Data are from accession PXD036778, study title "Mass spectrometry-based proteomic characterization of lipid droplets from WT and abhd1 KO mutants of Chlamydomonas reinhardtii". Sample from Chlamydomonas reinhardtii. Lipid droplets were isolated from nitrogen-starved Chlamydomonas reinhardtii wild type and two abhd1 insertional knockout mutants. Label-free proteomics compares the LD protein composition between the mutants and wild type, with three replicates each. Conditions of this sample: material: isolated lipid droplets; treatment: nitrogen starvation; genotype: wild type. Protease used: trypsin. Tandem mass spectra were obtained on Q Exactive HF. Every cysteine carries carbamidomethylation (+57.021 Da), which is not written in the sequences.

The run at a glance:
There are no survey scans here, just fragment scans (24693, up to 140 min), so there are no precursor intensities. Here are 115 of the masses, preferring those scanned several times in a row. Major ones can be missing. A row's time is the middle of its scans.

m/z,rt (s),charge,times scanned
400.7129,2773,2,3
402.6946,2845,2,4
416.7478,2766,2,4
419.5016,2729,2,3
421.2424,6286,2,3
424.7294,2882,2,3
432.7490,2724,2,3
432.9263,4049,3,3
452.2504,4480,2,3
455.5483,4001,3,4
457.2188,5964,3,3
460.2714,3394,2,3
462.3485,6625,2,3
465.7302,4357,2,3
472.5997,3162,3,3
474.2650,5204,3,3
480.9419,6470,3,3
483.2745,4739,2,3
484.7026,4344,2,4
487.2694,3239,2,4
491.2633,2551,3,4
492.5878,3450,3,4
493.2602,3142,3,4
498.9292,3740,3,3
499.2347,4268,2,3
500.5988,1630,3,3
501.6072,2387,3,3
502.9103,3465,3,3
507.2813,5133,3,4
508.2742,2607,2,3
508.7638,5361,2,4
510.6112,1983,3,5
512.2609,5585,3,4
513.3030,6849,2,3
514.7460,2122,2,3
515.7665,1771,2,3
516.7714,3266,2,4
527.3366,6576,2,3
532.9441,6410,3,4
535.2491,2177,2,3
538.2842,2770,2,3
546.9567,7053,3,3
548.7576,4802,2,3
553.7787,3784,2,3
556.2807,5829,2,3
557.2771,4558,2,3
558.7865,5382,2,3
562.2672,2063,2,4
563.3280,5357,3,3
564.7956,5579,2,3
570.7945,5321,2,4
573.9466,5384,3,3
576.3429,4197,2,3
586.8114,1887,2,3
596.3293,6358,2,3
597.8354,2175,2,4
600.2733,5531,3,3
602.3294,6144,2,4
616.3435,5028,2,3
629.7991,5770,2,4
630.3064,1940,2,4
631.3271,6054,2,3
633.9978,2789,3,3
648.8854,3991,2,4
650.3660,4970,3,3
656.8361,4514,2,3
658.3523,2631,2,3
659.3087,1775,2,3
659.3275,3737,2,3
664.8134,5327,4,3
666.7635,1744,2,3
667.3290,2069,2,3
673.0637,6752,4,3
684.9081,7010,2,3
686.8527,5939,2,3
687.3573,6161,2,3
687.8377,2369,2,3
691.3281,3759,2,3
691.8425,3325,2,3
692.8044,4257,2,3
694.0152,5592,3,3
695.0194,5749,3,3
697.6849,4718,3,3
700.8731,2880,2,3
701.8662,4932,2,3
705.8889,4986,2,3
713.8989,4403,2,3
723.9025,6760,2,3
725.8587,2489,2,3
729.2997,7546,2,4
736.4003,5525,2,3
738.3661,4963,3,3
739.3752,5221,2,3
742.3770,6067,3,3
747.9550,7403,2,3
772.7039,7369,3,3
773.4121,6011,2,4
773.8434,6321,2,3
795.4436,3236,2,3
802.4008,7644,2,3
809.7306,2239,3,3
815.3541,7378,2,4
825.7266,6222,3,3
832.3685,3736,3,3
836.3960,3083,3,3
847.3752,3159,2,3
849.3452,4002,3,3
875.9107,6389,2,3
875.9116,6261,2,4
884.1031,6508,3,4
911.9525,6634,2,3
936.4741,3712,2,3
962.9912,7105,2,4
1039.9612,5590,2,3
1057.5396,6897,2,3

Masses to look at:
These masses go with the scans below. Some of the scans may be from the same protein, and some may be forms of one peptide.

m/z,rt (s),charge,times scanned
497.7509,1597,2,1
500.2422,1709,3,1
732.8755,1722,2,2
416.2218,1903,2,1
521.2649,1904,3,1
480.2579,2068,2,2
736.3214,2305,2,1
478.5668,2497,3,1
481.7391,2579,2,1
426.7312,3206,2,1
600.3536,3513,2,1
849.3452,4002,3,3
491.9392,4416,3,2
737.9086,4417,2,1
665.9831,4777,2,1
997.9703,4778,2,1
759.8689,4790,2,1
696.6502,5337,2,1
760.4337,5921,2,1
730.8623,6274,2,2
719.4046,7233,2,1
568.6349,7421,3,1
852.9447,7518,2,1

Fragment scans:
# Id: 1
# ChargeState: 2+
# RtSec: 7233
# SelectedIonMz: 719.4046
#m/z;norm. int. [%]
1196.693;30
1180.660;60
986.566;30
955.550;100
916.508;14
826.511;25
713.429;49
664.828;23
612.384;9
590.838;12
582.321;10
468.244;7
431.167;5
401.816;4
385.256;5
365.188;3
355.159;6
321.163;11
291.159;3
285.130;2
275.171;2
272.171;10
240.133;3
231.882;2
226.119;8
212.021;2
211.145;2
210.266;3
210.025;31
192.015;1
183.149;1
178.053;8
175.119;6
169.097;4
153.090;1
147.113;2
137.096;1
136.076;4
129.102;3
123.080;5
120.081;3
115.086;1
Candidates, best first:
1) VSAPQELTNLLPR, 0.99
Protein: Peroxin-3 (CHLRE_14g618450v5, A0A2K3CXS4)
Assignments: 955.550 is y8, 1180.660 is y10, 713.429 is y6, 826.511 is y7, 590.838 is y10^2+, 582.321 is y10-NH3^2+, 272.171 is y2, 612.384 is y5, 226.119 is internal PQ, 468.244 is internal PQEL, 175.119 is y1, 355.159 is internal PQE, 385.256 is y3, 169.097 is b2-H2O, 240.133 is b3-H2O, 211.145 is internal LP, 183.149 is internal LP-CO

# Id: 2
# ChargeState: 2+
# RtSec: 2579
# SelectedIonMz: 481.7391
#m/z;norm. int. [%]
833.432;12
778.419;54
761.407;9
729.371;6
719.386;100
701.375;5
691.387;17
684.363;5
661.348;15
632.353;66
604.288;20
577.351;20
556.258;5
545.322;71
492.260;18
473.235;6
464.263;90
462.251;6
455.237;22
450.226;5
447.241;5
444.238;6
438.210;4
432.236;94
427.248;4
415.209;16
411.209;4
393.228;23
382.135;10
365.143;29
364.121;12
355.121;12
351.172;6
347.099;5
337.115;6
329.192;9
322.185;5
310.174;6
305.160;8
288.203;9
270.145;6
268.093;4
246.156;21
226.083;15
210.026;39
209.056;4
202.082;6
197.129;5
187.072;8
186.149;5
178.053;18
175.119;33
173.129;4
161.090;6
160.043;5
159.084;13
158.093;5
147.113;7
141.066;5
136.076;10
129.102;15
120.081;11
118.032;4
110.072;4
Candidates, best first:
1) ENSSLWAR, 0.99
Protein: Photosystem II protein D1 (psbA, P07753)
Assignments: 719.386 is y6, 432.236 is y3, 545.322 is y4, 632.353 is y5, 175.119 is y1, 246.156 is y2, 415.209 is y3-NH3, 226.083 is b2-H2O, 833.432 is y7, 202.082 is internal NS, 701.375 is y6-H2O, 158.093 is y1-NH3

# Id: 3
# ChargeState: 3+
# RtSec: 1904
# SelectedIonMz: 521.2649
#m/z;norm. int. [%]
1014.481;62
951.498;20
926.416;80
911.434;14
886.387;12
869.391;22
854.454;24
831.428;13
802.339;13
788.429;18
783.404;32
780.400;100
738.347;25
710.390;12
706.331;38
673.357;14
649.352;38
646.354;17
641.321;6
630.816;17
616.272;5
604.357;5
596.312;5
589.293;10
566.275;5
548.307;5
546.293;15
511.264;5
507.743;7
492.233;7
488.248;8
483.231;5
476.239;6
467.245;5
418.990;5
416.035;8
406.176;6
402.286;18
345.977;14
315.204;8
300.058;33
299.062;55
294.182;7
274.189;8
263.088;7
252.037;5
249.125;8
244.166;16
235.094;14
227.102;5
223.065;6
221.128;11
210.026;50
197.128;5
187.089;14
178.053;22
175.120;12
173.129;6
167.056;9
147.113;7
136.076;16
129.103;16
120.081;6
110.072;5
Candidates, best first:
1) VTTFVCAHEDVRK, 0.99
Protein: RING-type E3 ubiquitin transferase (CHLRE_03g173900v5, A8IE95)
Assignments: 1014.481 is y8, 783.404 is y6, 854.454 is y7, 402.286 is y3, 646.354 is y5, 630.816 is y10^2+, 129.103 is y1-H2O, 507.743 is y8^2+, 147.113 is y1, 173.129 is a2, 120.081 is F immonium, 548.307 is b5, 110.072 is H immonium

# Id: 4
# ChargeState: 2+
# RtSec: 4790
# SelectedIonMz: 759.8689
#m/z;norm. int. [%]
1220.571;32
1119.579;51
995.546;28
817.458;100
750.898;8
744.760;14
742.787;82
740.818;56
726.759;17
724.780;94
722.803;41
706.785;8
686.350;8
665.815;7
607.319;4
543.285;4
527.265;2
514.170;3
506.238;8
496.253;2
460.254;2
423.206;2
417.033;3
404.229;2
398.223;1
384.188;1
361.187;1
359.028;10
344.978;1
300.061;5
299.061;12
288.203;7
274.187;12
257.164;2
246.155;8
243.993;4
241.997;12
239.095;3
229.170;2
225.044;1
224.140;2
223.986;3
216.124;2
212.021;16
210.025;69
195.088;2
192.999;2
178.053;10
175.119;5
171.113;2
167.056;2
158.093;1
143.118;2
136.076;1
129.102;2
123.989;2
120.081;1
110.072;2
Candidates, best first:
1) AVQGACDPLFVDAR, 0.99
Protein: Peroxin-3 (CHLRE_14g618450v5, A0A2K3CXS4)
Assignments: 817.458 is y7, 1220.571 is y11, 246.155 is y2, 665.815 is y12-H2O^2+, 175.119 is y1, 607.319 is y5, 143.118 is a2, 171.113 is b2, 460.254 is y4, 361.187 is y3, 120.081 is F immonium, 158.093 is y1-NH3

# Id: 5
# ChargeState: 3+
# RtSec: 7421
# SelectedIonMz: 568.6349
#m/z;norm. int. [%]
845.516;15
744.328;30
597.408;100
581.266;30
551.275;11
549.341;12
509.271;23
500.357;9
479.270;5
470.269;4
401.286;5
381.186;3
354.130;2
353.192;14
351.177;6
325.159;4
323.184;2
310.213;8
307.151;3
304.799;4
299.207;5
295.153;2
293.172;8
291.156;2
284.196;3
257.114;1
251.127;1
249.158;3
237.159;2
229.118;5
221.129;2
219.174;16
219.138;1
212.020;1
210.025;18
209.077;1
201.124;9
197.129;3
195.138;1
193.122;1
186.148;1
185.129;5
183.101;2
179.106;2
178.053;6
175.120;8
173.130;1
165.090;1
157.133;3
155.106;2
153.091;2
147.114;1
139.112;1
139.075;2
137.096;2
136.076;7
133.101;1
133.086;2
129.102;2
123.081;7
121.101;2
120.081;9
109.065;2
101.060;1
Candidates, best first:
1) DLTSVNNDTFPVIIR, 0.90
Protein: RING-type E3 ubiquitin transferase (CHLRE_03g173900v5, A8IE95)
Assignments: 597.408 is y5, 845.516 is y7, 201.124 is a2, 500.357 is y4, 120.081 is F immonium, 310.213 is internal PVI, 175.120 is y1, 401.286 is y3, 299.207 is y5^2+, 229.118 is b2

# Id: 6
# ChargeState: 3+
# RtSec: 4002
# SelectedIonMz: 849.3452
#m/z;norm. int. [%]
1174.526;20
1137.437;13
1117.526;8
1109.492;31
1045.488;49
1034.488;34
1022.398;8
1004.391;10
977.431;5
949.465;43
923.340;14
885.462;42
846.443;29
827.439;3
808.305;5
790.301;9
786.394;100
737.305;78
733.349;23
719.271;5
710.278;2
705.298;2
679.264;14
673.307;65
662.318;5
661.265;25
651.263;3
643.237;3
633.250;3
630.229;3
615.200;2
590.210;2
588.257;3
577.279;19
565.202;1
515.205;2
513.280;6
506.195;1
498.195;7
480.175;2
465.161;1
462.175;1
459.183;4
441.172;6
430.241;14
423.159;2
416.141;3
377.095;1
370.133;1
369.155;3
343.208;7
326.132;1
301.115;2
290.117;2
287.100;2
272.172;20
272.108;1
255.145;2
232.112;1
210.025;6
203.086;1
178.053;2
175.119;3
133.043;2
Candidates, best first:
1) AGGSGEGYEDVDGNECVICM(+15.99)SAPR, 0.99
Protein: RING-type E3 ubiquitin transferase (CHLRE_03g173900v5, A8IE95)
Assignments: 786.394 is y7-CH4SO, 737.305 is y6, 673.307 is y6-CH4SO, 1045.488 is y9-CH4SO, 949.465 is y8, 885.462 is y8-CH4SO, 1109.492 is y9, 661.265 is b8-H2O, 272.172 is y2, 1174.526 is y10-CH4SO, 577.279 is y5, 430.241 is y4, 923.340 is b10, 679.264 is b8, 1137.437 is b12, 1004.391 is b11-H2O, 790.301 is b9-H2O, 1022.398 is b11, 343.208 is y3, 498.195 is b7-H2O, 513.280 is y5-CH4SO, 441.172 is b6-H2O, 808.305 is b9, 459.183 is b6, 416.141 is internal DGNE, 369.155 is y6^2+, 175.119 is y1, 255.145 is y2-NH3, 705.298 is y12^2+, 133.043 is C(cam) immonium, 301.115 is internal GNE, 287.100 is internal DGN, 465.161 is internal GYED

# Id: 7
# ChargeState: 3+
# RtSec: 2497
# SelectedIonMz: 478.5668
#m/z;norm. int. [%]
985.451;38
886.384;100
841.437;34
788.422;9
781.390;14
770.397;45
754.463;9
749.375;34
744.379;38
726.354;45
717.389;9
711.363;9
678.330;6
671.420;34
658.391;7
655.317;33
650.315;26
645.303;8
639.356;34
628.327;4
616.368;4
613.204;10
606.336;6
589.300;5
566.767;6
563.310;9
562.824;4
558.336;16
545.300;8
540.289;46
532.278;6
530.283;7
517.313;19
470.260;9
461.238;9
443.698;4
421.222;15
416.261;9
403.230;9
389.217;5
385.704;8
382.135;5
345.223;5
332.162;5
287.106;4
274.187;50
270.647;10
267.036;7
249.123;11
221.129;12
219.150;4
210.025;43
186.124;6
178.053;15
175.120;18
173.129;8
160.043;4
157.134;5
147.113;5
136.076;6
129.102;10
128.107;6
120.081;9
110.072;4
Against scan 3, the neutral mass is about 128.09 Da lighter. Shifted by that mass, divided by the ion's charge: scan 3's y3 to 274.187 (y2 here), y6 to 655.317 (y5 here), y7 to 726.354 (y6 here), y8 to 886.384 (y7 here), y8^2+ to 443.698 (y7^2+ here).
Candidates, best first:
1) VTTFVCAHEDVR, 0.99
Protein: RING-type E3 ubiquitin transferase (CHLRE_03g173900v5, A8IE95)
Assignments: 886.384 is y7, 274.187 is y2, 726.354 is y6, 985.451 is y8, 655.317 is y5, 175.120 is y1, 120.081 is F immonium, 173.129 is a2, 566.767 is y9^2+, 382.135 is internal HED, 389.217 is y3, 110.072 is H immonium, 443.698 is y7^2+
Probable second peptide in the scan: LAM(+15.99)KVEEVTAVAR, charge 3, m/z 478.27; its peaks: 332.162 is b3, 345.223 is y3, 416.261 is y4, 517.313 is y5

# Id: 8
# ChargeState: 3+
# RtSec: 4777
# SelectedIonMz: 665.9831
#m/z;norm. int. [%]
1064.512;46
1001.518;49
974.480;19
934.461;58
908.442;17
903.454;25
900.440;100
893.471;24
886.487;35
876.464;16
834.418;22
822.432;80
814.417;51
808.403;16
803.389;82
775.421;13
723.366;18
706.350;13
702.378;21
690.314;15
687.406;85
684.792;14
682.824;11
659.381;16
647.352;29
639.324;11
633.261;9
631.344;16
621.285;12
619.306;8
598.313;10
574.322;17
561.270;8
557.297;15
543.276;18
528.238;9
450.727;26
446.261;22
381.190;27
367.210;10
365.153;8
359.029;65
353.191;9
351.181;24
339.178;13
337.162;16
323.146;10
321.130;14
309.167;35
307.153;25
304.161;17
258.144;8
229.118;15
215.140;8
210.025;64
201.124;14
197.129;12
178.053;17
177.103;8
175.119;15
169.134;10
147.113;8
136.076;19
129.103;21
Candidates, best first:
1) SSSQM(+15.99)SAGELDAQLQAVEK selected as M+1, 0.90
Protein: Uncharacterized protein (CHLRE_13g591951v5, A0A2K3D154)
Assignments: 687.406 is y6, 803.389 is y15^2+, 1001.518 is y9, 886.487 is y8, 446.261 is y4, 129.103 is y1-H2O, 574.322 is y5, 557.297 is y5-NH3, 258.144 is y2-H2O, 147.113 is y1

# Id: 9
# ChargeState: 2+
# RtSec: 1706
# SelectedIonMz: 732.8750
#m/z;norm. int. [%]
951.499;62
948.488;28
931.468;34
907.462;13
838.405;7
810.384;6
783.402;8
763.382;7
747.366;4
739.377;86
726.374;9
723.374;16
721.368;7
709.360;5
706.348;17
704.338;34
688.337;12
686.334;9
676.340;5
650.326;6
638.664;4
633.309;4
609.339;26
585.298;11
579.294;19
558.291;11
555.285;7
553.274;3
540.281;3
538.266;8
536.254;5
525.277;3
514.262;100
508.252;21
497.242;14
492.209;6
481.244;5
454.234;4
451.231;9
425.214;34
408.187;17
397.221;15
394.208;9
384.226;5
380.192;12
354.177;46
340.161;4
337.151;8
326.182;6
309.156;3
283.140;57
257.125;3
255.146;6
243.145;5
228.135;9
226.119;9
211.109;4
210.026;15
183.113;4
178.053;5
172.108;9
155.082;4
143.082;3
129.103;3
Candidates, best first:
1) INN(+0.98)KSPAPGAPGQAAA, 0.80
Protein: RING-type E3 ubiquitin transferase (CHLRE_03g173900v5, A8IE95), if the peptide is right
Assignments: 514.262 is y6, 739.377 is y9, 951.499 is b10, 283.140 is internal PGQ, 354.177 is internal APGQ, 425.214 is internal PGQAA, 508.252 is internal PGAPGQ, 497.242 is y6-NH3, 907.462 is y11, 380.192 is internal PGAPG, 558.291 is b5, 585.298 is y7, 226.119 is internal APG, 394.208 is internal PAPGA, 228.135 is b2, 726.374 is b7, 384.226 is internal KSPA, 709.360 is b7-NH3, 676.340 is y15^2+, 211.109 is b2-NH3, 454.234 is b4-NH3, 143.082 is y2-H2O, 540.281 is b5-H2O, 257.125 is internal GQA

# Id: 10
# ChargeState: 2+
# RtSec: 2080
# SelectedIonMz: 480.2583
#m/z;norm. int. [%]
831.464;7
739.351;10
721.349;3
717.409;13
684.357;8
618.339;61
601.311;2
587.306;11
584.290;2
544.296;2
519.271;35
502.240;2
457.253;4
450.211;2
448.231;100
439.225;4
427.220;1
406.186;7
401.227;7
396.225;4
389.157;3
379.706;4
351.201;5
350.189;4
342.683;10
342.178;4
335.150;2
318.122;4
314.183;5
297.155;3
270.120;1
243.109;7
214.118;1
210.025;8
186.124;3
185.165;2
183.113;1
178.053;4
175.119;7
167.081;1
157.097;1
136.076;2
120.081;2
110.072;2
Candidates, best first:
1) GANVVLACR, 0.99
Protein: Uncharacterized protein (CHLRE_11g480650v5, A0A2K3D8N5)
Assignments: 618.339 is y5, 519.271 is y4, 717.409 is y6, 243.109 is b3, 406.186 is y3, 175.119 is y1, 314.183 is a4, 318.122 is y2-NH3, 342.178 is b4, 389.157 is y3-NH3, 186.124 is internal NV-CO, 601.311 is y5-NH3, 502.240 is y4-NH3, 335.150 is y2, 214.118 is internal NV

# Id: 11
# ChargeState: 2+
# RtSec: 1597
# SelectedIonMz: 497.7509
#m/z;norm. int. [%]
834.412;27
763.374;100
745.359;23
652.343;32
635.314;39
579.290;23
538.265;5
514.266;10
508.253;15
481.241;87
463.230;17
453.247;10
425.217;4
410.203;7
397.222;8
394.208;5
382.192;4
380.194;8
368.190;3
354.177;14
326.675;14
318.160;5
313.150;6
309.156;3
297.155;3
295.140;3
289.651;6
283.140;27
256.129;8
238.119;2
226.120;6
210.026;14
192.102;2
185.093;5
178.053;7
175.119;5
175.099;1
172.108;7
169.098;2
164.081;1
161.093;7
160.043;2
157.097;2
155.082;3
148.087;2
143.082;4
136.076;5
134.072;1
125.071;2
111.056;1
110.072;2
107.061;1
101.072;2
Candidates, best first:
1) SPAPGAPGQAAA, 0.98
Protein: RING-type E3 ubiquitin transferase (CHLRE_03g173900v5, A8IE95)
Assignments: 763.374 is b9, 481.241 is b6, 635.314 is b8, 834.412 is b10, 283.140 is internal PGQ, 745.359 is b9-H2O, 463.230 is b6-H2O, 508.253 is internal PGAPGQ, 354.177 is internal APGQ, 514.266 is y6, 453.247 is a6, 256.129 is b3, 380.194 is internal PGAPG, 410.203 is b5, 161.093 is y2, 226.120 is internal APG, 185.093 is b2, 394.208 is internal PAPGA, 425.217 is internal PGQAA, 143.082 is y2-H2O, 155.082 is internal PG, 297.155 is internal APGA, 101.072 is Q immonium, 238.119 is b3-H2O, 157.097 is a2, 169.098 is internal PA

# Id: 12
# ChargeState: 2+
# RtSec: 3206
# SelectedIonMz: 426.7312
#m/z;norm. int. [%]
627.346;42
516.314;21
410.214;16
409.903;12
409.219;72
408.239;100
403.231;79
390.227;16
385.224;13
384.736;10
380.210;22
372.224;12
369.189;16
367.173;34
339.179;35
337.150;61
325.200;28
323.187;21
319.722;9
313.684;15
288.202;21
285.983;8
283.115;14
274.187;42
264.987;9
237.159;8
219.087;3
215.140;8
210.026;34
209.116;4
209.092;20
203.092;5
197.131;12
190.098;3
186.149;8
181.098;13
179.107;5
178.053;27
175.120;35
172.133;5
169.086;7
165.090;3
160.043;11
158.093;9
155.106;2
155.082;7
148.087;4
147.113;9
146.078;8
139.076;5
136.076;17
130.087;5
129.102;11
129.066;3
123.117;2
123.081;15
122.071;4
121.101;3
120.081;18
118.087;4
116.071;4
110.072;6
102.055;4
Candidates, best first:
1) (-17.03)-QPQIEVR, 0.99
Protein: Uncharacterized protein (CHLRE_11g480650v5, A0A2K3D8N5)
Assignments: 403.231 is y3, 337.150 is b3, 627.346 is y5-NH3, 274.187 is y2, 175.120 is y1, 516.314 is y4, 209.092 is b2, 313.684 is y5-H2O^2+, 181.098 is a2, 158.093 is y1-NH3, 102.055 is E immonium

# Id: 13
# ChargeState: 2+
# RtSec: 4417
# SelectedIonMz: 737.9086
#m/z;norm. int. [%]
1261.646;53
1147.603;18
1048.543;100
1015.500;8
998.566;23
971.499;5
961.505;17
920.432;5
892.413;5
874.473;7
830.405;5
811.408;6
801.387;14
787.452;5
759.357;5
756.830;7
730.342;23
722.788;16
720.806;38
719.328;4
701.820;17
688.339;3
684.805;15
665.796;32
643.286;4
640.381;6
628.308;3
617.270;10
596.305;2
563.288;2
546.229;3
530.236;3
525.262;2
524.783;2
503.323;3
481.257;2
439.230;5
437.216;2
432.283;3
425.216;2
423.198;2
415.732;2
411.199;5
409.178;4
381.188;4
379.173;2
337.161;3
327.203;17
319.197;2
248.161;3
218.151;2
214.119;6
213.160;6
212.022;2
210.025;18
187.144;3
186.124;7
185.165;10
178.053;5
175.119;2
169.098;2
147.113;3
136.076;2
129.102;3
Candidates, best first:
1) IVNVSSSFHALATK selected as M+1, 0.99
Protein: Uncharacterized protein (CHLRE_11g480650v5, A0A2K3D8N5)
Assignments: 1048.543 is y10, 1261.646 is y12, 1147.603 is y11, 327.203 is b3, 961.505 is y9, 185.165 is a2, 874.473 is y8, 186.124 is internal VN-CO, 640.381 is y6, 214.119 is internal VN, 213.160 is b2, 971.499 is b9, 787.452 is y7, 129.102 is y1-H2O, 503.323 is y5, 248.161 is y2, 432.283 is y4, 147.113 is y1, 481.257 is y9^2+, 524.783 is y10^2+, 319.197 is y3

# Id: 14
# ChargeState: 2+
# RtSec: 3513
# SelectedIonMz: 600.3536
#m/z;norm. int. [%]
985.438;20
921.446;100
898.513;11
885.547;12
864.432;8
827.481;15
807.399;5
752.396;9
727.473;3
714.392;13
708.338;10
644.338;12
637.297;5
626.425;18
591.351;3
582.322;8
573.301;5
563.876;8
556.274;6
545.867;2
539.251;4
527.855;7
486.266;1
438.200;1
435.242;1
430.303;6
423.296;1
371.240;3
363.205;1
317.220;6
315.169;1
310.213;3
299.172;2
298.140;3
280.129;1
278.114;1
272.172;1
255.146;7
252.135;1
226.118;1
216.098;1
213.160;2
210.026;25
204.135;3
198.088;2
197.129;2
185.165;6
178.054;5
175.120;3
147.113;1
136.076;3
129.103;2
Candidates, best first:
1) QSVGTTPVILGK, 0.99
Protein: Protein ENHANCED DISEASE RESISTANCE 2 C-terminal domain-containing protein (CHLRE_17g745697v5, A0A2K3CS36)
Assignments: 626.425 is y6, 885.547 is y9, 752.396 is b8-H2O, 430.303 is y4, 317.220 is y3, 556.274 is b6-H2O, 591.351 is p-H2O^2+, 727.473 is y7, 298.140 is b3-NH3, 204.135 is y2, 129.103 is y1-H2O, 198.088 is b2-H2O, 147.113 is y1, 216.098 is b2, 315.169 is b3

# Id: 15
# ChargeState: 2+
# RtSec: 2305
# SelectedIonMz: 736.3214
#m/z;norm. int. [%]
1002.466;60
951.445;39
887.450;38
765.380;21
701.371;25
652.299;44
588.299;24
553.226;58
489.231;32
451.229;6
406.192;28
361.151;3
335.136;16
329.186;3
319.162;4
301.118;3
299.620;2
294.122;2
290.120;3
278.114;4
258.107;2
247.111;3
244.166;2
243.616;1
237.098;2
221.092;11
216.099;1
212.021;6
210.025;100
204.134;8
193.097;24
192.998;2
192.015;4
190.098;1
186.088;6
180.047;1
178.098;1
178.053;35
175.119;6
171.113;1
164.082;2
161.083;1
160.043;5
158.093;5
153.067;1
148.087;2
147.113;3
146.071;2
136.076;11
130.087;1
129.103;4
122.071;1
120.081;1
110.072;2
Candidates, best first:
1) GYNADGELVM(+15.99)SDGK, 0.99
Protein: Ammonium transporter (Q8LJU0)
Assignments: 553.226 is y5, 652.299 is y6, 951.445 is y9, 887.450 is y9-CH4SO, 489.231 is y5-CH4SO, 406.192 is y4, 588.299 is y6-CH4SO, 193.097 is a2, 765.380 is y7, 335.136 is b3, 221.092 is b2, 136.076 is Y immonium, 204.134 is y2, 129.103 is y1-H2O, 319.162 is y3, 147.113 is y1, 130.087 is y1-NH3

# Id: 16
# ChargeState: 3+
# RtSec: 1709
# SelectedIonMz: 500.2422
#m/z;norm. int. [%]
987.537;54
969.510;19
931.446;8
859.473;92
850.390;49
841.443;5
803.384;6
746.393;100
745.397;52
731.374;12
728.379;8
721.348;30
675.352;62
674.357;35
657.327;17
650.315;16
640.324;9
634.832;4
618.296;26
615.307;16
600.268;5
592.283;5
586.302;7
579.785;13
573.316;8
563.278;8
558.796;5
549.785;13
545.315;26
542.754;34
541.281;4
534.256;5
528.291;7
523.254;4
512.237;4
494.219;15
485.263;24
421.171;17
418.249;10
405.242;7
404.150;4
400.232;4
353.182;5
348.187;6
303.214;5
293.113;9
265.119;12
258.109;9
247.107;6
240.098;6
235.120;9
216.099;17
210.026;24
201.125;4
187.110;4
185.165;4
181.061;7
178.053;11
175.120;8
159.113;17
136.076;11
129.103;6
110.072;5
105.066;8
Candidates, best first:
1) SVDLPHEASSQSGGK, 0.99
Protein: Protein ENHANCED DISEASE RESISTANCE 2 C-terminal domain-containing protein (CHLRE_17g745697v5, A0A2K3CS36)
Assignments: 850.390 is y9, 542.754 is y11^2+, 721.348 is y8, 159.113 is a2, 650.315 is y7, 563.278 is y6, 348.187 is y4, 129.103 is y1-H2O, 110.072 is H immonium, 187.110 is b2, 512.237 is b10^2+

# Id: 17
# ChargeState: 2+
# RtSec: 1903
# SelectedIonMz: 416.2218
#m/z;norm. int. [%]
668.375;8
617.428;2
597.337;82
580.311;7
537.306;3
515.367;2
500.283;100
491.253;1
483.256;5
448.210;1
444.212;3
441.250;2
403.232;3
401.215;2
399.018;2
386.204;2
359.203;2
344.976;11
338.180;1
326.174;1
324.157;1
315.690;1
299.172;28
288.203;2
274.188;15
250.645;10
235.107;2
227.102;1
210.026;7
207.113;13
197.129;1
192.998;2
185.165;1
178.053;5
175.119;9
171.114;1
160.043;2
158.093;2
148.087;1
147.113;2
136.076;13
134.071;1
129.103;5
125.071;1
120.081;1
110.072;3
Candidates, best first:
1) YAPPEVR, 0.99
Protein: Uncharacterized protein (CHLRE_09g412850v5, A0A2K3DFR9)
Assignments: 500.283 is y4, 597.337 is y5, 299.172 is y5^2+, 274.188 is y2, 207.113 is a2, 136.076 is Y immonium, 250.645 is y4^2+, 175.119 is y1, 668.375 is y6, 580.311 is y5-NH3, 483.256 is y4-NH3, 403.232 is y3, 235.107 is b2, 386.204 is y3-NH3, 158.093 is y1-NH3, 324.157 is internal PPE, 227.102 is internal PE, 326.174 is y6-NH3^2+

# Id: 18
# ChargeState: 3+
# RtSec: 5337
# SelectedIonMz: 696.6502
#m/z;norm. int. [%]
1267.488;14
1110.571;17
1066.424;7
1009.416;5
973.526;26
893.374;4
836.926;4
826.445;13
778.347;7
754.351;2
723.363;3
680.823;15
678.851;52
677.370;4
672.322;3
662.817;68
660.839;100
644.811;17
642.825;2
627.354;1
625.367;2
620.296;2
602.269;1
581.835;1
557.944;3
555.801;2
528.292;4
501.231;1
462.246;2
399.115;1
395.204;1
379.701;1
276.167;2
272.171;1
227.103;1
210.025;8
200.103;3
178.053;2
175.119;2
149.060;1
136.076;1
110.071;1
Candidates, best first:
1) (+42.01)-SGDDPETSFHFQAVQQPR, 0.90
Protein: Protein ENHANCED DISEASE RESISTANCE 2 C-terminal domain-containing protein (CHLRE_17g745697v5, A0A2K3CS36)
Assignments: 973.526 is y8, 1110.571 is y9, 826.445 is y7, 528.292 is y4, 723.363 is y12^2+, 175.119 is y1, 555.801 is y9^2+, 627.354 is y5, 399.115 is b4-H2O, 272.171 is y2, 110.071 is H immonium

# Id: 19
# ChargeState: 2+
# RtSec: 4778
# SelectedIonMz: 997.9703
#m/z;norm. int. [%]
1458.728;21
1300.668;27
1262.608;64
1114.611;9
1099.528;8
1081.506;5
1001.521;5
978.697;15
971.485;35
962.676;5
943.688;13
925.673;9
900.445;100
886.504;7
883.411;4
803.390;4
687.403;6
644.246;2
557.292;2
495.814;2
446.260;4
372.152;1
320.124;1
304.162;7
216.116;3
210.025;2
Candidates, best first:
1) SSSQM(+15.99)SAGELDAQLQAVEK, 0.90
Protein: Uncharacterized protein (CHLRE_13g591951v5, A0A2K3D154)
Assignments: 1300.668 is y12, 1458.728 is y14, 1114.611 is y10, 886.504 is y8, 687.403 is y6, 1001.521 is y9, 446.260 is y4, 803.390 is y15^2+, 557.292 is y5-NH3, 372.152 is b4-H2O

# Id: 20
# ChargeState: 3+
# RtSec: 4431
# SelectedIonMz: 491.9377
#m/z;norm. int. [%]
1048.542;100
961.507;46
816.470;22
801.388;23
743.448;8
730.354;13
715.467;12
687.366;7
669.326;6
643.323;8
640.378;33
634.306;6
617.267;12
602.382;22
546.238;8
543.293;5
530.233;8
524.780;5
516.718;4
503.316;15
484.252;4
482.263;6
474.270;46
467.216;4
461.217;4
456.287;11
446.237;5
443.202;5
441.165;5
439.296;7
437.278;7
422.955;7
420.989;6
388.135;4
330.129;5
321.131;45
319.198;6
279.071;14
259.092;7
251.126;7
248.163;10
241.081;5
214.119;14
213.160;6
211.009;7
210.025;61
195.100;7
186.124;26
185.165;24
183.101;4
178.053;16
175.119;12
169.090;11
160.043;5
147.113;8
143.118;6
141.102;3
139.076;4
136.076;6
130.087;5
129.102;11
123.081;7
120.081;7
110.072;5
Candidates, best first:
1) IVNVSSSFHALATK, 0.99
Protein: Uncharacterized protein (CHLRE_11g480650v5, A0A2K3D8N5)
Assignments: 1048.542 is y10, 961.507 is y9, 640.378 is y6, 185.165 is a2, 503.316 is y5, 129.102 is y1-H2O, 248.163 is y2, 147.113 is y1, 687.366 is b7, 120.081 is F immonium, 319.198 is y3, 213.160 is b2, 110.072 is H immonium, 443.202 is internal SFHA, 524.780 is y10^2+, 130.087 is y1-NH3

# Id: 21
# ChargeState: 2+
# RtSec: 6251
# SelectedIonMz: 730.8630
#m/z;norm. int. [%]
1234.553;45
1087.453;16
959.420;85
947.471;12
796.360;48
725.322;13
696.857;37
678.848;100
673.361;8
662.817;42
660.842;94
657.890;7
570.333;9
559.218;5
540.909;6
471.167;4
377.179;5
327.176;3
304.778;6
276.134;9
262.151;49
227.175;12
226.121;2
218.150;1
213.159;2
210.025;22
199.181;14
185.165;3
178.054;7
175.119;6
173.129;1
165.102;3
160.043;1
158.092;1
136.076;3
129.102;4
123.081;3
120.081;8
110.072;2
Candidates, best first:
1) LIFQYASFNN(+0.98)SR, 0.99
Protein: Photosystem II protein D1 (psbA, P07753)
Assignments: 959.420 is y8, 262.151 is y2, 796.360 is y7, 1234.553 is y10, 199.181 is a2, 725.322 is y6, 227.175 is b2, 276.134 is internal FQ, 120.081 is F immonium, 175.119 is y1, 377.179 is y3, 136.076 is Y immonium, 158.092 is y1-NH3

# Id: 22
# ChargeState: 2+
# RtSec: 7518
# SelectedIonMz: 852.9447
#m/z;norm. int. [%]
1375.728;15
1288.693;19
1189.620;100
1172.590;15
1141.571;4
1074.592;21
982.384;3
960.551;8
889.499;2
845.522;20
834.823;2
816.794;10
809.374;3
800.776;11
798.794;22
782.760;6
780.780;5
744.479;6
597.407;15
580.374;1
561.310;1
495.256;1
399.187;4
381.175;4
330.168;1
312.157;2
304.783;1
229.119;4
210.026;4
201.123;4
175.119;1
Against scan 5, the neutral mass is about 0.99 Da heavier. Shared peaks include scan 5's b2, y1, y5 and y7.
Candidates, best first:
1) DLTSVN(+0.98)NDTFPVIIR, 0.95
Protein: RING-type E3 ubiquitin transferase (CHLRE_03g173900v5, A8IE95)
Assignments: 1189.620 is y10, 1074.592 is y9, 845.522 is y7, 1288.693 is y11, 1375.728 is y12, 597.407 is y5, 1172.590 is y10-NH3, 960.551 is y8, 744.479 is y6, 201.123 is a2, 229.119 is b2, 399.187 is b4-H2O, 312.157 is b3-H2O, 175.119 is y1, 580.374 is y5-NH3, 330.168 is b3

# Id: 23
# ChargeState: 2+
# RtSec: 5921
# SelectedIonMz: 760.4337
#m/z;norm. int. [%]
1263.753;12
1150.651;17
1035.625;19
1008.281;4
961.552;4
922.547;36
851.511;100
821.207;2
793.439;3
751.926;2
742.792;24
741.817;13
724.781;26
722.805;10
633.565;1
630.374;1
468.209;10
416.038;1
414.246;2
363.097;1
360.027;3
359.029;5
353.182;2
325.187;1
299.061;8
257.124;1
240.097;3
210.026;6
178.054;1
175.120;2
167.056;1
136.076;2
Candidates, best first:
1) QQLDLAPAGVLPAAR, 0.99
Protein: Uncharacterized protein (CHLRE_03g190281v5, A0A2K3DYD4)
Assignments: 851.511 is y9, 922.547 is y10, 1035.625 is y11, 1150.651 is y12, 1263.753 is y13, 468.209 is b4-NH3, 240.097 is b2-NH3, 414.246 is y4, 353.182 is b3-NH3, 751.926 is p-NH3^2+, 175.120 is y1, 257.124 is b2, 325.187 is internal PAGV

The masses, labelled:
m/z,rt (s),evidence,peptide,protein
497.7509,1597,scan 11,SPAPGAPGQAAA,RING-type E3 ubiquitin transferase (A8IE95)
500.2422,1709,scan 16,SVDLPHEASSQSGGK,Protein ENHANCED DISEASE RESISTANCE 2 C-terminal domain-containing protein (A0A2K3CS36)
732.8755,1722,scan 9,INN(+0.98)KSPAPGAPGQAAA (uncertain),"RING-type E3 ubiquitin transferase (A8IE95), if the peptide is right"
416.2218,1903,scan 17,YAPPEVR,Uncharacterized protein (A0A2K3DFR9)
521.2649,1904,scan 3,VTTFVCAHEDVRK,RING-type E3 ubiquitin transferase (A8IE95)
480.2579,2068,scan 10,GANVVLACR,Uncharacterized protein (A0A2K3D8N5)
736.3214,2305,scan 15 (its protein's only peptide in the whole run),GYNADGELVM(+15.99)SDGK,Ammonium transporter (Q8LJU0) (rests on one peptide)
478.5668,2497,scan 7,VTTFVCAHEDVR,RING-type E3 ubiquitin transferase (A8IE95)
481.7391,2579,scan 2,ENSSLWAR,psbA
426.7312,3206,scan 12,(-17.03)-QPQIEVR,Uncharacterized protein (A0A2K3D8N5)
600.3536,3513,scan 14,QSVGTTPVILGK,Protein ENHANCED DISEASE RESISTANCE 2 C-terminal domain-containing protein (A0A2K3CS36)
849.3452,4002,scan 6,AGGSGEGYEDVDGNECVICM(+15.99)SAPR,RING-type E3 ubiquitin transferase (A8IE95)
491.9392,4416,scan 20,IVNVSSSFHALATK,Uncharacterized protein (A0A2K3D8N5)
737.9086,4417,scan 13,IVNVSSSFHALATK selected as M+1,Uncharacterized protein (A0A2K3D8N5)
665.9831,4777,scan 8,SSSQM(+15.99)SAGELDAQLQAVEK selected as M+1,Uncharacterized protein (A0A2K3D154)
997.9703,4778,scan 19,SSSQM(+15.99)SAGELDAQLQAVEK,Uncharacterized protein (A0A2K3D154)
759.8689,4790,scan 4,AVQGACDPLFVDAR,Peroxin-3 (A0A2K3CXS4)
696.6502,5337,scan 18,(+42.01)-SGDDPETSFHFQAVQQPR,Protein ENHANCED DISEASE RESISTANCE 2 C-terminal domain-containing protein (A0A2K3CS36)
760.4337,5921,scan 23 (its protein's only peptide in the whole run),QQLDLAPAGVLPAAR,Uncharacterized protein (A0A2K3DYD4) (rests on one peptide)
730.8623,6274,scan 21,LIFQYASFNN(+0.98)SR,psbA
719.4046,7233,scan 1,VSAPQELTNLLPR,Peroxin-3 (A0A2K3CXS4)
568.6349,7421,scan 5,DLTSVNNDTFPVIIR,RING-type E3 ubiquitin transferase (A8IE95)
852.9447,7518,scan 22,DLTSVN(+0.98)NDTFPVIIR,RING-type E3 ubiquitin transferase (A8IE95)

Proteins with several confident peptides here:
- Scans 1 and 4: 2 peptides of Peroxin-3 (CHLRE_14g618450v5, A0A2K3CXS4). These scans cover residues 96-108 and 621-634 of its 660 residues.
- Scans 2 and 21: 2 peptides of Photosystem II protein D1 (psbA, P07753). These scans cover residues 9-16 and 258-269 of its 352 residues.
- Scans 3, 5, 6, 7, 11 and 22: 5 peptides of RING-type E3 ubiquitin transferase (CHLRE_03g173900v5, A8IE95). These scans cover residues 143-155, 199-213, 288-311 and 357-368 of its 368 residues. Scan 9 may belong here too.
- Scans 10, 12, 13 and 20: 3 peptides of Uncharacterized protein (CHLRE_11g480650v5, A0A2K3D8N5). These scans cover residues 68-76, 99-105 and 211-224 of its 380 residues.
- Scans 14, 16 and 18: 3 peptides of Protein ENHANCED DISEASE RESISTANCE 2 C-terminal domain-containing protein (CHLRE_17g745697v5, A0A2K3CS36). These scans cover residues 2-19, 411-425 and 820-831 of its 925 residues.